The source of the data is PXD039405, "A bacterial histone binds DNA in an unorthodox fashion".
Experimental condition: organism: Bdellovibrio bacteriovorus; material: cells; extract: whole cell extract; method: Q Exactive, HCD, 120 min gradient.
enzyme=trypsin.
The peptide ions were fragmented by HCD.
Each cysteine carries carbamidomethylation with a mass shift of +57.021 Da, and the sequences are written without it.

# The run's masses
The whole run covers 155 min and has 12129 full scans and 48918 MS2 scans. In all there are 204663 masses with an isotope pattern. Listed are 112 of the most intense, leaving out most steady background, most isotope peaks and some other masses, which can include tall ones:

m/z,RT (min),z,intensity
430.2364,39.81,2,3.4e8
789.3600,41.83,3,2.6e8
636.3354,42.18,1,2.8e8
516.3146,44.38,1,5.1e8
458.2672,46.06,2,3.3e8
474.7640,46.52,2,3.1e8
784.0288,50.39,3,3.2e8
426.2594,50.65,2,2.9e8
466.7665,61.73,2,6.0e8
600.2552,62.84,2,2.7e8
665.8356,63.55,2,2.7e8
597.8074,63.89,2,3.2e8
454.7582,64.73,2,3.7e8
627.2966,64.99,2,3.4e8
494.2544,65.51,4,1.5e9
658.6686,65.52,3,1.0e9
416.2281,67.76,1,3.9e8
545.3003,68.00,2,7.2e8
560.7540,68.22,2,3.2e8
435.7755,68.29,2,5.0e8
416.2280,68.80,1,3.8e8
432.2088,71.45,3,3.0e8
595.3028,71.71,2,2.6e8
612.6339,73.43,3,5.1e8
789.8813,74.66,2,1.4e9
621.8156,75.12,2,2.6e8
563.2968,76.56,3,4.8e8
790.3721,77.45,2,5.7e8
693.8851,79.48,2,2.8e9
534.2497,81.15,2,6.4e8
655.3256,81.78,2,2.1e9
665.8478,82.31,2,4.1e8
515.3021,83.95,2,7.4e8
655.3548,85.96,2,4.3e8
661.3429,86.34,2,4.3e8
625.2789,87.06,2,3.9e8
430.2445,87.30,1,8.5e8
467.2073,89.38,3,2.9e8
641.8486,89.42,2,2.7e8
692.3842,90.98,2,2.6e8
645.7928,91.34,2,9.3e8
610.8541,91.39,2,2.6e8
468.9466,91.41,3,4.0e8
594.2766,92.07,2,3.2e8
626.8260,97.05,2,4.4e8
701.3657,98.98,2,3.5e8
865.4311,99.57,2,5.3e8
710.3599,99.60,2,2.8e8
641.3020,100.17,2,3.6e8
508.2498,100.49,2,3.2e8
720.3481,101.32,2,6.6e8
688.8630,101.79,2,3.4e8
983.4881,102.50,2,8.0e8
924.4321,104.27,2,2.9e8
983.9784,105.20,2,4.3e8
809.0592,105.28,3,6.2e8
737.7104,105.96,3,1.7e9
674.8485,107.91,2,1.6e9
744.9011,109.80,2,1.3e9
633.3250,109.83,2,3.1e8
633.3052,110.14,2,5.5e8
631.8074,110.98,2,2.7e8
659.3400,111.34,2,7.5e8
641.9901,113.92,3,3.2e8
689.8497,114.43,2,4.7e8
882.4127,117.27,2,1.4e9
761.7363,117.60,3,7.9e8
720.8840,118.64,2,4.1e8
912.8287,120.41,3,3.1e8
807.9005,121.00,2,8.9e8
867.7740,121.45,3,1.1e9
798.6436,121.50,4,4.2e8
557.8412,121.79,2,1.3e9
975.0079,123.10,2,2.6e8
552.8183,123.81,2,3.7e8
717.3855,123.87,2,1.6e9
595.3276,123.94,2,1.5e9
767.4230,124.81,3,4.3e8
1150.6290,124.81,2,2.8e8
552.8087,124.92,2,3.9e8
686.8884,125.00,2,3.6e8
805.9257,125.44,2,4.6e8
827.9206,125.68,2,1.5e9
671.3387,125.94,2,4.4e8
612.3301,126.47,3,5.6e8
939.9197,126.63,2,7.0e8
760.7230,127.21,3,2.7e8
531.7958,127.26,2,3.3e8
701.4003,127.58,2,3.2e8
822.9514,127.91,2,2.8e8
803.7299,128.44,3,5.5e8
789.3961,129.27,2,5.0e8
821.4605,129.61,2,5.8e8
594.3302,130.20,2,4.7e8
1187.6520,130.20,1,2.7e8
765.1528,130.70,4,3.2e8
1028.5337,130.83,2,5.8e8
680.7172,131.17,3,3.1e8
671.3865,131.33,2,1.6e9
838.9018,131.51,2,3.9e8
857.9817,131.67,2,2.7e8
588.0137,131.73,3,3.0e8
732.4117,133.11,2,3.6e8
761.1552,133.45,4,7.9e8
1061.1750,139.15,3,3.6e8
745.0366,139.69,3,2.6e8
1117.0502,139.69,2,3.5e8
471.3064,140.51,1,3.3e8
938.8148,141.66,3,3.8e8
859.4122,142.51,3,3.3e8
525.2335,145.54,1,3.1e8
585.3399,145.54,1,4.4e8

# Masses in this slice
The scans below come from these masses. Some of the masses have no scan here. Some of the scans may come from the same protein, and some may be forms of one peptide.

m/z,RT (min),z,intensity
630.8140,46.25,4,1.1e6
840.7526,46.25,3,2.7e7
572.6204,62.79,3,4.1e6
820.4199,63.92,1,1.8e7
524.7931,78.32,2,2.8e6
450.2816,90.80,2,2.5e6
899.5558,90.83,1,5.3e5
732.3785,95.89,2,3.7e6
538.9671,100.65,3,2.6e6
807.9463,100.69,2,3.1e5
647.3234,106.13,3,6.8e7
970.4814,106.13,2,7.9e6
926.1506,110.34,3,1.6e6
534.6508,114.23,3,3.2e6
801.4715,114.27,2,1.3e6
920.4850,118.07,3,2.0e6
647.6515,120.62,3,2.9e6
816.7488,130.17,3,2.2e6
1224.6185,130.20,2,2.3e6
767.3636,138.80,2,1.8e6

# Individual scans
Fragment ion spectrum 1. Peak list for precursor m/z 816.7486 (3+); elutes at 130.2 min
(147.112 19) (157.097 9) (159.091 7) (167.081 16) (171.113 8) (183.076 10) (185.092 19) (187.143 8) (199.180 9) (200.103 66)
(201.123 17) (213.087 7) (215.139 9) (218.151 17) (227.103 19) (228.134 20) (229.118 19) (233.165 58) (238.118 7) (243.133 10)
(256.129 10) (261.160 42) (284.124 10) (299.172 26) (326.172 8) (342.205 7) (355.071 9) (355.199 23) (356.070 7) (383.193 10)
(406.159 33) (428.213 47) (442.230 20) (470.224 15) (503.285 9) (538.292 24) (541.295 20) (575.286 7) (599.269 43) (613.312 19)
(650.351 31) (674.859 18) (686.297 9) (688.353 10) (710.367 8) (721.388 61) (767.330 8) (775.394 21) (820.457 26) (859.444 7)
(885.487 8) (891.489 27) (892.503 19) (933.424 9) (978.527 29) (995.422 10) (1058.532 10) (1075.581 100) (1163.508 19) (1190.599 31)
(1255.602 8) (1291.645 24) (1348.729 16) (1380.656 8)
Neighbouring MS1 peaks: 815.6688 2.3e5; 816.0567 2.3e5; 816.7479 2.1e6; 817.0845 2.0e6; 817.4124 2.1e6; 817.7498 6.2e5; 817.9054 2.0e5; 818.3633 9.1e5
Match: AQVEIFSPEGVTDPSAVAFDAVAK
Match probability: 0.99
Marked peaks: 147.11 -> y(1); 157.10 -> int GV; 167.08 -> int SP-18; 171.11 -> int AV; 183.08 -> b(2)-17; 185.09 -> int SP; 200.10 -> b(2); 201.12 -> y(2)-17; 213.09 -> int DP; 215.14 -> int EI-28; 218.15 -> y(2); 227.10 -> int PE; 228.13 -> int QV; 229.12 -> int VE; 233.17 -> int IF-28; 238.12 -> int PSA-18; 243.13 -> int EI; 256.13 -> int PSA; 261.16 -> int IF; 284.12 -> int PEG; 299.17 -> b(3); 355.20 -> int PSAV; 383.19 -> int PEGV; 428.21 -> b(4); 503.29 -> y(5); 538.29 -> y(11)^2; 541.30 -> b(5); 599.27 -> int PEGVTD; 650.35 -> y(6); 688.35 -> b(6); 721.39 -> y(7); 775.39 -> b(7); 820.46 -> y(8); 891.49 -> y(9); 978.53 -> y(10); 1058.53 -> b(10); 1075.58 -> y(11); 1190.60 -> y(12); 1291.65 -> y(13)

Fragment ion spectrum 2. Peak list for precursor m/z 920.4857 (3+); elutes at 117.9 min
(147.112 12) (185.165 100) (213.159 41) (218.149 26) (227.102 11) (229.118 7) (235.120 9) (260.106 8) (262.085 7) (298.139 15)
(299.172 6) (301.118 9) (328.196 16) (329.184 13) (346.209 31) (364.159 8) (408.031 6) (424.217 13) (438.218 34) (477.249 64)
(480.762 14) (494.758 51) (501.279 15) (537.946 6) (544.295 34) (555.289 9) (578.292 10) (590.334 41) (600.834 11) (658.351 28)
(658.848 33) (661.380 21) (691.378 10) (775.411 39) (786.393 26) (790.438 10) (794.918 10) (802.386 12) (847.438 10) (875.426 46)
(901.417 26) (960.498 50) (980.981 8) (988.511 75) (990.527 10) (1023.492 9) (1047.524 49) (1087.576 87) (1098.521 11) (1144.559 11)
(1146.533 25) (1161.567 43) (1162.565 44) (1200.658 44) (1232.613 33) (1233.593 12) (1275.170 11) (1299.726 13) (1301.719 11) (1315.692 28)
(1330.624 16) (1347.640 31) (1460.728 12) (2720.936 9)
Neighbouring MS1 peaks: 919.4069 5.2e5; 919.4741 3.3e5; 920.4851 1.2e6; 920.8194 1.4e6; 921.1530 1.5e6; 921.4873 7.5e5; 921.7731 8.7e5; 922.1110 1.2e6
Match: VIPEAPHETLIVLDANSGQNALMQAK
Match probability: 0.99
Marked peaks: 147.11 -> y(1); 185.17 -> a(2); 213.16 -> b(2); 218.15 -> y(2); 227.10 -> int PE; 229.12 -> int LD; 235.12 -> int PH; 260.11 -> int MQ; 298.14 -> int PEA; 299.17 -> int NAL; 328.20 -> y(3)-18; 329.18 -> y(3)-17; 346.21 -> y(3); 364.16 -> int PHE; 477.25 -> y(4); 544.30 -> b(10)^2; 578.29 -> int PHETL; 590.33 -> y(5); 600.83 -> b(11)^2; 661.38 -> y(6); 691.38 -> int PHETLI; 775.41 -> y(7); 960.50 -> y(9); 1047.52 -> y(10); 1087.58 -> b(10); 1144.56 -> y(11)-17; 1161.57 -> y(11); 1162.57 -> y(11) iso1; 1200.66 -> b(11); 1232.61 -> y(12); 1299.73 -> b(12); 1330.62 -> y(13)-17; 1347.64 -> y(13); 1460.73 -> y(14)

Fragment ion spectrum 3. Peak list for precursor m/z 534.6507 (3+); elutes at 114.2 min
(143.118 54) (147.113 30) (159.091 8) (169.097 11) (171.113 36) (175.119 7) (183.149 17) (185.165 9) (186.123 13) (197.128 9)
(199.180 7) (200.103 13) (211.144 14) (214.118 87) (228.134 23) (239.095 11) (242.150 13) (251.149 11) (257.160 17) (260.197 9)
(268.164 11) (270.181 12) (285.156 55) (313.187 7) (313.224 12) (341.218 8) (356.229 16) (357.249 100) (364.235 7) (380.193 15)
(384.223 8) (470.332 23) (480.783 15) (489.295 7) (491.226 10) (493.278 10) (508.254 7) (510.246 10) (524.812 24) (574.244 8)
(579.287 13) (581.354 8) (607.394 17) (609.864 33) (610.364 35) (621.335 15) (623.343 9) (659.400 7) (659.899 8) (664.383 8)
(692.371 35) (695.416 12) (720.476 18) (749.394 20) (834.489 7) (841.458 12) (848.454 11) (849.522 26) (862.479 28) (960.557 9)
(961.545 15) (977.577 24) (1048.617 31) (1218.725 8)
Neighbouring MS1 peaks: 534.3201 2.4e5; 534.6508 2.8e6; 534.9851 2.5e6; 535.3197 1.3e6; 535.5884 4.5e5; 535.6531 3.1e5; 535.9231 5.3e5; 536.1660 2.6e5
Match: GGVAVGLAQELHIPIK
Match probability: 0.99
Marked peaks: 143.12 -> int VA-28; 147.11 -> y(1); 171.11 -> int VA; 183.15 -> int IP-28; 186.12 -> a(3); 200.10 -> int AQ; 211.14 -> int IP; 214.12 -> b(3); 228.13 -> int GVA; 242.15 -> int GLA; 251.15 -> int LH; 257.16 -> a(4); 260.20 -> y(2); 270.18 -> int VAV; 285.16 -> b(4); 313.19 -> int LAQ; 341.22 -> int AVGL; 356.23 -> a(5); 357.25 -> y(3); 364.24 -> int LHI; 380.19 -> int ELH; 384.22 -> b(5); 470.33 -> y(4); 480.78 -> y(8)-17^2; 489.30 -> y(8)^2; 493.28 -> int ELHI; 508.25 -> int QELH; 524.81 -> y(9)^2; 581.35 -> y(10)^2; 607.39 -> y(5); 609.86 -> y(11)^2; 610.36 -> y(11)^2 iso1; 623.34 -> b(13)^2; 659.40 -> y(12)^2; 659.90 -> y(12)^2 iso1; 720.48 -> y(6); 849.52 -> y(7); 960.56 -> y(8)-17; 977.58 -> y(8); 1048.62 -> y(9); 1218.73 -> y(11)

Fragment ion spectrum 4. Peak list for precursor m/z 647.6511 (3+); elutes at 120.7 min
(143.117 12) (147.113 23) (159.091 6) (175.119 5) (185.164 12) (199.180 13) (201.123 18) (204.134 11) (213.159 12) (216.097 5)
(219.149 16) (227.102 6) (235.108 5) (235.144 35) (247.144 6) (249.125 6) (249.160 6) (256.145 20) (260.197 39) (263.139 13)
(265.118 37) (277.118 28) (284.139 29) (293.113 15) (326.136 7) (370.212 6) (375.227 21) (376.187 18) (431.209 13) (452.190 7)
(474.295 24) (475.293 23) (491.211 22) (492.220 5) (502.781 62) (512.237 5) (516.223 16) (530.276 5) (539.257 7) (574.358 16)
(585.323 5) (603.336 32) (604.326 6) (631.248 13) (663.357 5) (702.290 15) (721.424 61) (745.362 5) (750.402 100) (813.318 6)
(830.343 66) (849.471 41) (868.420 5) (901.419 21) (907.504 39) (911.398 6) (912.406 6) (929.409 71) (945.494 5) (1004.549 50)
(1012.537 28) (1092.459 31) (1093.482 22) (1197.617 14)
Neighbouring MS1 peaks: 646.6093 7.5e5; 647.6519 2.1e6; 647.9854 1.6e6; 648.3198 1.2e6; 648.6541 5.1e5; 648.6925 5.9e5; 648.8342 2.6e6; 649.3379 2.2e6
Match: NTYHN[Deamidated]AAGVYVFEVDLK
Match probability: 0.95
Marked peaks: 147.11 -> y(1); 216.10 -> b(2); 219.15 -> int VF-28; 235.14 -> int VY-28; 247.14 -> int VF; 249.13 -> int FE-28; 260.20 -> y(2); 263.14 -> int VY; 265.12 -> int TY; 277.12 -> int FE; 375.23 -> y(3); 376.19 -> int VFE; 474.30 -> y(4); 491.21 -> int FEVD; 516.22 -> b(4); 585.32 -> y(5)-18; 603.34 -> y(5); 631.25 -> b(5); 702.29 -> b(6); 750.40 -> y(6); 813.32 -> b(8)-17; 830.34 -> b(8); 849.47 -> y(7); 901.42 -> a(9); 911.40 -> b(9)-18; 912.41 -> b(9)-18 iso1; 929.41 -> b(9); 1012.54 -> y(8)

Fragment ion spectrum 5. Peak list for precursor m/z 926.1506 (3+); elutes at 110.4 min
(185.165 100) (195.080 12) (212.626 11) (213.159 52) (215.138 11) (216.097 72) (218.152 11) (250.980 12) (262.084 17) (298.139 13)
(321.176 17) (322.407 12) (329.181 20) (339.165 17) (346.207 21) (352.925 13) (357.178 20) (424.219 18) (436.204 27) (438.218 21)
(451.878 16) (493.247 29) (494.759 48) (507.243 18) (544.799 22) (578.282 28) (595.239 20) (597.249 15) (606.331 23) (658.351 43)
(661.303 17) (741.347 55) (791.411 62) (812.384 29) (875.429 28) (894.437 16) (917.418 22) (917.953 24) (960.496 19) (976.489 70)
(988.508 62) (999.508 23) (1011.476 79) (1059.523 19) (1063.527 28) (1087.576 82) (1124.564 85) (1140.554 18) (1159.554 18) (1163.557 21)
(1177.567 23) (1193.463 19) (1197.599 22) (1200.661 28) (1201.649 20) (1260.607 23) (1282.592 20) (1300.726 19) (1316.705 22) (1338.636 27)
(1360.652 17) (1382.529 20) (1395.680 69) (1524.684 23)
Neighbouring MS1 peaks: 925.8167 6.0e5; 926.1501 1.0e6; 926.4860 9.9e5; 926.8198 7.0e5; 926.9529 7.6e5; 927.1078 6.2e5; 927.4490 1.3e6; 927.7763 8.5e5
Match: VIPEAPHETLIVLDANSGQNALM[Oxidation]QAK selected as M+1
Match probability: 0.90
Marked peaks: 185.17 -> a(2); 213.16 -> b(2); 218.15 -> y(2); 298.14 -> int PEA; 329.18 -> y(3)-17; 346.21 -> y(3); 493.25 -> y(4); 606.33 -> y(5); 791.41 -> y(7); 976.49 -> y(9); 1063.53 -> y(10); 1087.58 -> b(10); 1124.56 -> y(21)-18^2; 1159.55 -> y(11)-18; 1177.57 -> y(11); 1200.66 -> b(11)

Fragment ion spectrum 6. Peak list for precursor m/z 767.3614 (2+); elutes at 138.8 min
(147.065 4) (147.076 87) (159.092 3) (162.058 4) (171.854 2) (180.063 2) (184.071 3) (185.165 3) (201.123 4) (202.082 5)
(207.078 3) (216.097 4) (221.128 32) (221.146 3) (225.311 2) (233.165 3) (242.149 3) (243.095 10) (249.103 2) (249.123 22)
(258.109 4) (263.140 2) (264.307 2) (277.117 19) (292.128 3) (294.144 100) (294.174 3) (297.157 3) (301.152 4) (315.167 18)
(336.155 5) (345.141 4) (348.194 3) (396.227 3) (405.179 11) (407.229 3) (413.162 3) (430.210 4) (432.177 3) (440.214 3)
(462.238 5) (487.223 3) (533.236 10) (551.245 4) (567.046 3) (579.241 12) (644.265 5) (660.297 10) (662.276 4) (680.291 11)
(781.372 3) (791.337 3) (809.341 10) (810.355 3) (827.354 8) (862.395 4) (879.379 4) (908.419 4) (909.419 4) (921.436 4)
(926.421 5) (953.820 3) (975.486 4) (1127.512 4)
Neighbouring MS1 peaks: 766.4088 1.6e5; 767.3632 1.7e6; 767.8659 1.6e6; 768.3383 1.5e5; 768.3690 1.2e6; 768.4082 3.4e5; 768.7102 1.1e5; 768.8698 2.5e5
Match: TFSSQEFVNSLFQ
Match probability: 0.99
Marked peaks: 147.08 -> y(1); 184.07 -> int NS-18; 201.12 -> int SL; 202.08 -> int NS; 216.10 -> int SQ; 221.13 -> a(2); 249.12 -> b(2); 258.11 -> int QE; 277.12 -> y(2)-17; 294.14 -> y(2); 297.16 -> int NSL-18; 301.15 -> int VNS; 315.17 -> int NSL; 336.16 -> b(3); 345.14 -> int SQE; 348.19 -> int SLF; 405.18 -> b(4)-18; 407.23 -> y(3); 462.24 -> int NSLF; 533.24 -> b(5)-18; 551.25 -> b(5); 662.28 -> b(6)-18; 680.29 -> b(6); 809.34 -> b(7)-18; 827.35 -> b(7); 908.42 -> b(8)-18; 909.42 -> b(8)-18 iso1; 926.42 -> b(8)

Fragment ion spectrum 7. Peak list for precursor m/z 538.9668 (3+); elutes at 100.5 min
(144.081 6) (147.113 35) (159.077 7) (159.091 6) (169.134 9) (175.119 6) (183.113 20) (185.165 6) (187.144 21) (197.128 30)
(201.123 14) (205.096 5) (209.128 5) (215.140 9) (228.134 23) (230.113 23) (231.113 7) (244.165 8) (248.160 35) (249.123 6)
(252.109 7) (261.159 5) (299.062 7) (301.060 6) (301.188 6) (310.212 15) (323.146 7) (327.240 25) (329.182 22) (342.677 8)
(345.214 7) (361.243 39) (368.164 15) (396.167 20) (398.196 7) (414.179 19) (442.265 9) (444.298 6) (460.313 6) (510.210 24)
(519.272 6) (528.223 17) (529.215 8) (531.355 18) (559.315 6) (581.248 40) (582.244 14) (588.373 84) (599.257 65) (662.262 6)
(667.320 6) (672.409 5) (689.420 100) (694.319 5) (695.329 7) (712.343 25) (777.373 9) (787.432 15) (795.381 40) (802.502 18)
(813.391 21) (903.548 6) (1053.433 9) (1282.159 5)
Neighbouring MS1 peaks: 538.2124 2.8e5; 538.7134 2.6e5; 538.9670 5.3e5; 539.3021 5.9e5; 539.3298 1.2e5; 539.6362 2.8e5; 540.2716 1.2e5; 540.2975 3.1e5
Match: EFHNALTLTGAVLTK
Match probability: 0.99
Marked peaks: 147.11 -> y(1); 159.08 -> int TG; 187.14 -> int LT-28; 197.13 -> int LT-18; 215.14 -> int LT; 228.13 -> int GAV; 230.11 -> int TGA; 248.16 -> y(2); 249.12 -> a(2); 252.11 -> int HN; 323.15 -> int HNA; 329.18 -> int TGAV; 345.21 -> y(7)^2; 361.24 -> y(3); 396.17 -> b(3)-18; 398.20 -> b(7)-18^2; 414.18 -> b(3); 460.31 -> y(4); 510.21 -> b(4)-18; 528.22 -> b(4); 531.36 -> y(5); 581.25 -> b(5)-18; 588.37 -> y(6); 599.26 -> b(5); 689.42 -> y(7); 712.34 -> b(6); 795.38 -> b(7)-18; 802.50 -> y(8); 813.39 -> b(7); 903.55 -> y(9)

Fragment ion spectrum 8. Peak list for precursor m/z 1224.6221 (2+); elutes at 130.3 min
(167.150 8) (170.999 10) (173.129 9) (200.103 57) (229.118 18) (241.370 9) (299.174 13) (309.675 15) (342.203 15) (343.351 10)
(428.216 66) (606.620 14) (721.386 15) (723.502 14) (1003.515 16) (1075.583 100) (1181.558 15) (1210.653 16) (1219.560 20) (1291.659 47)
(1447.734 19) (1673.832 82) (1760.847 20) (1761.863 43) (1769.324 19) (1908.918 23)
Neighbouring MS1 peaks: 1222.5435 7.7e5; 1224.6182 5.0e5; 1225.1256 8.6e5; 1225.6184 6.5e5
Same neutral mass as scan 1, in a different charge state and at about the same time. Shared peaks include that scan's b(2), b(3), b(4), y(7), y(11) and y(13).
Match: AQVEIFSPEGVTDPSAVAFDAVAK
Match probability: 0.90
Marked peaks: 200.10 -> b(2); 229.12 -> int VE; 299.17 -> b(3); 342.20 -> int VEI; 428.22 -> b(4); 721.39 -> y(7); 1075.58 -> y(11); 1291.66 -> y(13); 1447.73 -> y(15); 1673.83 -> y(17); 1760.85 -> y(18)

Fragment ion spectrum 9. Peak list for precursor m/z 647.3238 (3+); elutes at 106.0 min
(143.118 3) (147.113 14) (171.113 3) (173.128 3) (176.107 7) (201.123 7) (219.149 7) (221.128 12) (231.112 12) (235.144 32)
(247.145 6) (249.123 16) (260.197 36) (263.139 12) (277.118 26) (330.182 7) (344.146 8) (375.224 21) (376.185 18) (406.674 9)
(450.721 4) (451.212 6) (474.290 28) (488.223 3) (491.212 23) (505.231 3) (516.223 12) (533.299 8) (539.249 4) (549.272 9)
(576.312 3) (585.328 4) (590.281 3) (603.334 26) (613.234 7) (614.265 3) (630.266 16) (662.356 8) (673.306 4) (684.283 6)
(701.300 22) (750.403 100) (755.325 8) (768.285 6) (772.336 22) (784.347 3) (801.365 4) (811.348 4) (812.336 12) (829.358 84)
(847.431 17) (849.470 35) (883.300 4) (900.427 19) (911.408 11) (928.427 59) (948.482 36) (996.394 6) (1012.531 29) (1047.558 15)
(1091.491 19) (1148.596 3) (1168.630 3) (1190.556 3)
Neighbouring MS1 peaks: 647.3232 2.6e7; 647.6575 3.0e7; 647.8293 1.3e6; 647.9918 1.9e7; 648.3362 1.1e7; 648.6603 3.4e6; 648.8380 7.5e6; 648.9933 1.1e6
Relative to scan 4, the neutral mass is about 0.98 Da lighter. Shared peaks include that scan's y(1), y(2), y(3), y(4), y(5), y(6), y(7) and y(8). Moved by the same mass: that scan's b(5) to 630.27, b(6) to 701.30, b(8) to 829.36, b(9) to 928.43.
Match: NTYHNAAGVYVFEVDLK
Match probability: 0.99
Marked peaks: 147.11 -> y(1); 219.15 -> int VF-28; 235.14 -> int VY-28; 247.15 -> int VF; 249.12 -> int FE-28; 260.20 -> y(2); 263.14 -> int VY; 277.12 -> int FE; 344.15 -> int EVD; 375.22 -> y(3); 376.19 -> int VFE; 474.29 -> y(4); 488.22 -> a(4); 491.21 -> int FEVD; 516.22 -> b(4); 539.25 -> int YVFE; 585.33 -> y(5)-18; 603.33 -> y(5); 613.23 -> b(5)-17; 630.27 -> b(5); 673.31 -> a(6); 701.30 -> b(6); 750.40 -> y(6); 772.34 -> b(7); 801.37 -> a(8); 811.35 -> b(8)-18; 812.34 -> b(8)-17; 829.36 -> b(8); 849.47 -> y(7); 900.43 -> a(9); 911.41 -> b(9)-17; 928.43 -> b(9); 1012.53 -> y(8); 1091.49 -> b(10); 1168.63 -> y(10); 1190.56 -> b(11)

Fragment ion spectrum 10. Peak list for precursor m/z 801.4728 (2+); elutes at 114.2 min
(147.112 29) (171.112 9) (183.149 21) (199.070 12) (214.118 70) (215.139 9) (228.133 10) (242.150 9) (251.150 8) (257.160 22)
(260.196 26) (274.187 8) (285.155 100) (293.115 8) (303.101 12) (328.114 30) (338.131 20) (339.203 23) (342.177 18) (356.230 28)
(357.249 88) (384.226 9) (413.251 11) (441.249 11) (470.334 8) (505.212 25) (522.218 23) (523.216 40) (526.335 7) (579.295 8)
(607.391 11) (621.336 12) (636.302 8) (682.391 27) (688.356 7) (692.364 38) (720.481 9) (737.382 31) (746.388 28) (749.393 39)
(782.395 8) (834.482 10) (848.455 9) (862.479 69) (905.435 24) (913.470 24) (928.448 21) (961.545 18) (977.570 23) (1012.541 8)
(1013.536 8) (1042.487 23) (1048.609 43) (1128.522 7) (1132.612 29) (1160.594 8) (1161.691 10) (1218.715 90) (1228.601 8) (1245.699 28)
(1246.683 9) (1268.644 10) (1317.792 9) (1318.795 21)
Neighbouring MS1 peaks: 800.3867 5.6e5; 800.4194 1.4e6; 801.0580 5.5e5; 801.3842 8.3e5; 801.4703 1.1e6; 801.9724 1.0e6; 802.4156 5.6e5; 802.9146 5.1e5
Same neutral mass as scan 3, at another charge and at about the same time. The peaks in common include that scan's y(2), y(3), y(4), y(5), y(6), y(8), y(9) and y(11).
Match: GGVAVGLAQELHIPIK
Match probability: 0.99
Marked peaks: 147.11 -> y(1); 171.11 -> int VA; 214.12 -> b(3); 228.13 -> int GVA; 242.15 -> int GLA; 251.15 -> int LH; 257.16 -> a(4); 260.20 -> y(2); 285.16 -> b(4); 356.23 -> a(5); 357.25 -> y(3); 384.23 -> b(5); 413.25 -> a(6); 441.25 -> b(6); 470.33 -> y(4); 607.39 -> y(5); 720.48 -> y(6); 977.57 -> y(8); 1048.61 -> y(9); 1132.61 -> b(12); 1161.69 -> y(10); 1218.72 -> y(11); 1245.70 -> b(13); 1317.79 -> y(12)

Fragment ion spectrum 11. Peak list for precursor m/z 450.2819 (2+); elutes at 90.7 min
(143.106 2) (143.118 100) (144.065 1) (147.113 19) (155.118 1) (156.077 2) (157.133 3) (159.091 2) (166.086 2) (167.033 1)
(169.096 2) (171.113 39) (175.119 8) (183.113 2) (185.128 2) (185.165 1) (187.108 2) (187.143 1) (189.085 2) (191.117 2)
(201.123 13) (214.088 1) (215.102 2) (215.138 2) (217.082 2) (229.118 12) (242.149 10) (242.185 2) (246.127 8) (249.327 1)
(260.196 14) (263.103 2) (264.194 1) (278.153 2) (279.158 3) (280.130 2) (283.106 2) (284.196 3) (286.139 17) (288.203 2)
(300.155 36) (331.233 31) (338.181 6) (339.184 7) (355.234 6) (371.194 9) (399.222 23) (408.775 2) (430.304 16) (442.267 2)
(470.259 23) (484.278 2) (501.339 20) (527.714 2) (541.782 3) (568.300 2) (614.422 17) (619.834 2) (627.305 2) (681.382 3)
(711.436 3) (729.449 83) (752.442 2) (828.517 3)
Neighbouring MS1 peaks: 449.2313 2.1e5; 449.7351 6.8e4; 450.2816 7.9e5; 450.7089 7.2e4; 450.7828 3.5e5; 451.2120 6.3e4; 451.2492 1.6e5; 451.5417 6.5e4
Match: AVDLAVALK
Match probability: 0.99
Marked peaks: 143.12 -> a(2); 147.11 -> y(1); 157.13 -> int LA-28; 171.11 -> b(2); 185.13 -> int LA; 187.11 -> int VD-28; 201.12 -> int DL-28; 215.10 -> int VD; 229.12 -> int DL; 242.15 -> int AVA; 242.19 -> y(2)-18; 260.20 -> y(2); 284.20 -> int LAV; 286.14 -> b(3); 300.16 -> int DLA; 331.23 -> y(3); 355.23 -> int LAVA; 399.22 -> b(4); 430.30 -> y(4); 442.27 -> a(5); 470.26 -> b(5); 501.34 -> y(5); 614.42 -> y(6); 711.44 -> y(7)-18; 729.45 -> y(7); 828.52 -> y(8)

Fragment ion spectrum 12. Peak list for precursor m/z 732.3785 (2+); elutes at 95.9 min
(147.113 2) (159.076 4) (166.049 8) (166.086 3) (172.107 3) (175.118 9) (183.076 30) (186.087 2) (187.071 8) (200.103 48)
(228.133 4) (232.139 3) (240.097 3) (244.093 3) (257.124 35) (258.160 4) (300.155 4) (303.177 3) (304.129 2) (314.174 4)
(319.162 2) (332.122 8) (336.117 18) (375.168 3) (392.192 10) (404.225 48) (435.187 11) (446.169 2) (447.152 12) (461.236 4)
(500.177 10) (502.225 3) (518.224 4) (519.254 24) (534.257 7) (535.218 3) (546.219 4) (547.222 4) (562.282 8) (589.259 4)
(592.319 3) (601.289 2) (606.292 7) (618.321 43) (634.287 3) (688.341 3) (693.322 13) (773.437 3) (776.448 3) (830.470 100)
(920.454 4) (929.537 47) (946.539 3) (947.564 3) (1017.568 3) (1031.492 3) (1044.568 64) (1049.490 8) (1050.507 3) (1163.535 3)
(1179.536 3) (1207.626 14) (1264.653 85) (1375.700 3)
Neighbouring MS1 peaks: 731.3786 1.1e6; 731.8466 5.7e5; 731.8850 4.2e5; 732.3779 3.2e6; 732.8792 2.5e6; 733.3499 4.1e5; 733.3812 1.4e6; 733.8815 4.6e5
Match: AQGYDVVIVDTAGR
Match probability: 0.99
Marked peaks: 172.11 -> a(2); 175.12 -> y(1); 183.08 -> b(2)-17; 186.09 -> int QG; 200.10 -> b(2); 232.14 -> y(2); 240.10 -> b(3)-17; 257.12 -> b(3); 303.18 -> y(3); 336.12 -> int GYD; 404.23 -> y(4); 435.19 -> int GYDV; 502.23 -> y(5)-17; 519.25 -> y(5); 535.22 -> b(5); 601.29 -> y(6)-17; 618.32 -> y(6); 634.29 -> b(6); 688.34 -> y(13)-17^2; 830.47 -> y(8); 929.54 -> y(9); 1044.57 -> y(10); 1207.63 -> y(11); 1264.65 -> y(12); 1375.70 -> y(13)-17

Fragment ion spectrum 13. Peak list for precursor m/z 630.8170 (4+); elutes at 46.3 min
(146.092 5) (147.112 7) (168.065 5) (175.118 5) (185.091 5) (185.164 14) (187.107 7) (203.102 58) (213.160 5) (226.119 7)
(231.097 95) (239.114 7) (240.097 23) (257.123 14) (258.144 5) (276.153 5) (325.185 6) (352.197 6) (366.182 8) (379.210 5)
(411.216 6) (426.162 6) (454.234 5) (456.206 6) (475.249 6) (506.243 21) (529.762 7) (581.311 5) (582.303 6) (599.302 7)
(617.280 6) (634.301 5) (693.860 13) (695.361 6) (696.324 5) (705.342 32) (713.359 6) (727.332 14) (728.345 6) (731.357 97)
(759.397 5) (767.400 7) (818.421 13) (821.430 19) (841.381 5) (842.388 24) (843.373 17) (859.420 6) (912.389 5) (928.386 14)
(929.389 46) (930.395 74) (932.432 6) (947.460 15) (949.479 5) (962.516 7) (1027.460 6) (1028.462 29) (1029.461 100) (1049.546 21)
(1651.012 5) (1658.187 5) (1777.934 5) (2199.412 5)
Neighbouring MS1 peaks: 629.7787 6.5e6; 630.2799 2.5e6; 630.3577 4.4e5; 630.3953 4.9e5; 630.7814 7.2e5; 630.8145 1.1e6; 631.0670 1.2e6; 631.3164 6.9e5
Match: QQITQNPQRPVNEQQPQTEEK
Match probability: 0.99
Marked peaks: 147.11 -> y(1); 203.10 -> y(3)^2; 239.11 -> b(2)-18; 240.10 -> b(2)-17; 257.12 -> b(2); 258.14 -> y(2)-18; 276.15 -> y(2); 352.20 -> b(3)-18; 366.18 -> y(6)^2; 454.23 -> b(4)-17; 456.21 -> int PQTE; 506.24 -> y(4); 581.31 -> b(5)-18; 617.28 -> y(5)-17; 634.30 -> y(5); 693.86 -> b(12)-18^2; 696.32 -> b(6)-17; 713.36 -> b(6); 731.36 -> y(6); 767.40 -> b(13)^2; 842.39 -> y(7)-17; 859.42 -> y(7)

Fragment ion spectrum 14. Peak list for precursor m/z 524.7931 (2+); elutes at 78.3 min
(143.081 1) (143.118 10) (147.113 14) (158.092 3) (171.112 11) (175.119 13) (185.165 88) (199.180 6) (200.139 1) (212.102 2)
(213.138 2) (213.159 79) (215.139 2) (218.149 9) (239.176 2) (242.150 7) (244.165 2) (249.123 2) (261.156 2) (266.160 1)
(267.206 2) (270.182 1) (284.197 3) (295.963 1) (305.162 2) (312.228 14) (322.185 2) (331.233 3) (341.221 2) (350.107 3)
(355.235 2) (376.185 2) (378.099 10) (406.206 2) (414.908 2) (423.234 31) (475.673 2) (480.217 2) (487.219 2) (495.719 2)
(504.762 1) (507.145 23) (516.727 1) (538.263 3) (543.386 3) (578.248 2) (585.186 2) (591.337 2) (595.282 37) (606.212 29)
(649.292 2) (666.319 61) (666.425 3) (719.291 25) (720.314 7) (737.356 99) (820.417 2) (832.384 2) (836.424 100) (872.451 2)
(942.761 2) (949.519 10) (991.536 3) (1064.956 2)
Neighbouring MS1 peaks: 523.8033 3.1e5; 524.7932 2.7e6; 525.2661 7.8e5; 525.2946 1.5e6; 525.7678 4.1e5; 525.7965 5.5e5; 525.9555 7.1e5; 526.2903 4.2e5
Match: VLVAAGDTFR
Match probability: 0.99
Marked peaks: 143.08 -> int AA; 143.12 -> int VA-28; 158.09 -> y(1)-17; 171.11 -> int VA; 175.12 -> y(1); 185.17 -> a(2); 213.16 -> b(2); 242.15 -> int VAA; 249.12 -> int TF; 284.20 -> int LVA; 305.16 -> y(2)-17; 312.23 -> b(3); 322.19 -> y(2); 355.24 -> int LVAA; 406.21 -> y(3)-17; 423.23 -> y(3); 538.26 -> y(4); 595.28 -> y(5); 649.29 -> y(6)-17; 666.32 -> y(6); 737.36 -> y(7); 836.42 -> y(8)

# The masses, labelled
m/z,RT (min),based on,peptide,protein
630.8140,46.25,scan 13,QQITQNPQRPVNEQQPQTEEK,tatA
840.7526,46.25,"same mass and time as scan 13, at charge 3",QQITQNPQRPVNEQQPQTEEK,tatA
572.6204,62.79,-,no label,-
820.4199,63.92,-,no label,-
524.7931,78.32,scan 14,VLVAAGDTFR,ftsY
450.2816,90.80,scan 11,AVDLAVALK,ftsY
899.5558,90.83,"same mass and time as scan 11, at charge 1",AVDLAVALK,ftsY
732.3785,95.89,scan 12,AQGYDVVIVDTAGR,ftsY
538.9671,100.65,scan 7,EFHNALTLTGAVLTK,ftsY
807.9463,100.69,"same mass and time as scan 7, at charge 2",EFHNALTLTGAVLTK,ftsY
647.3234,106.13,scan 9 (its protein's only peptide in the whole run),NTYHNAAGVYVFEVDLK,rplW (rests on one peptide)
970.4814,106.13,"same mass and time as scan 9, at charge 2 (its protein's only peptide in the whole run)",NTYHNAAGVYVFEVDLK,rplW (rests on one peptide)
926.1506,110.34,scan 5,VIPEAPHETLIVLDANSGQNALM[Oxidation]QAK selected as M+1,ftsY
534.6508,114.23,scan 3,GGVAVGLAQELHIPIK,ftsY
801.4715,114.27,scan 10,GGVAVGLAQELHIPIK,ftsY
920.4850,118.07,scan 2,VIPEAPHETLIVLDANSGQNALMQAK,ftsY
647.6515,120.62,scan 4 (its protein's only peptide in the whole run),NTYHN[Deamidated]AAGVYVFEVDLK,rplW (rests on one peptide)
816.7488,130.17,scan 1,AQVEIFSPEGVTDPSAVAFDAVAK,ftsY
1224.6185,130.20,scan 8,AQVEIFSPEGVTDPSAVAFDAVAK,ftsY
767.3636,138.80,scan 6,TFSSQEFVNSLFQ,ftsY

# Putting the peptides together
- Scans 1, 2, 3, 5, 6, 7, 8, 10, 11, 12 and 14: 8 peptides of Signal recognition particle receptor FtsY (ftsY, Q6MNR5). These scans cover residues 96-104, 232-241, 255-278, 281-294, 315-355, 362-377 and 390-402 of its 402 residues.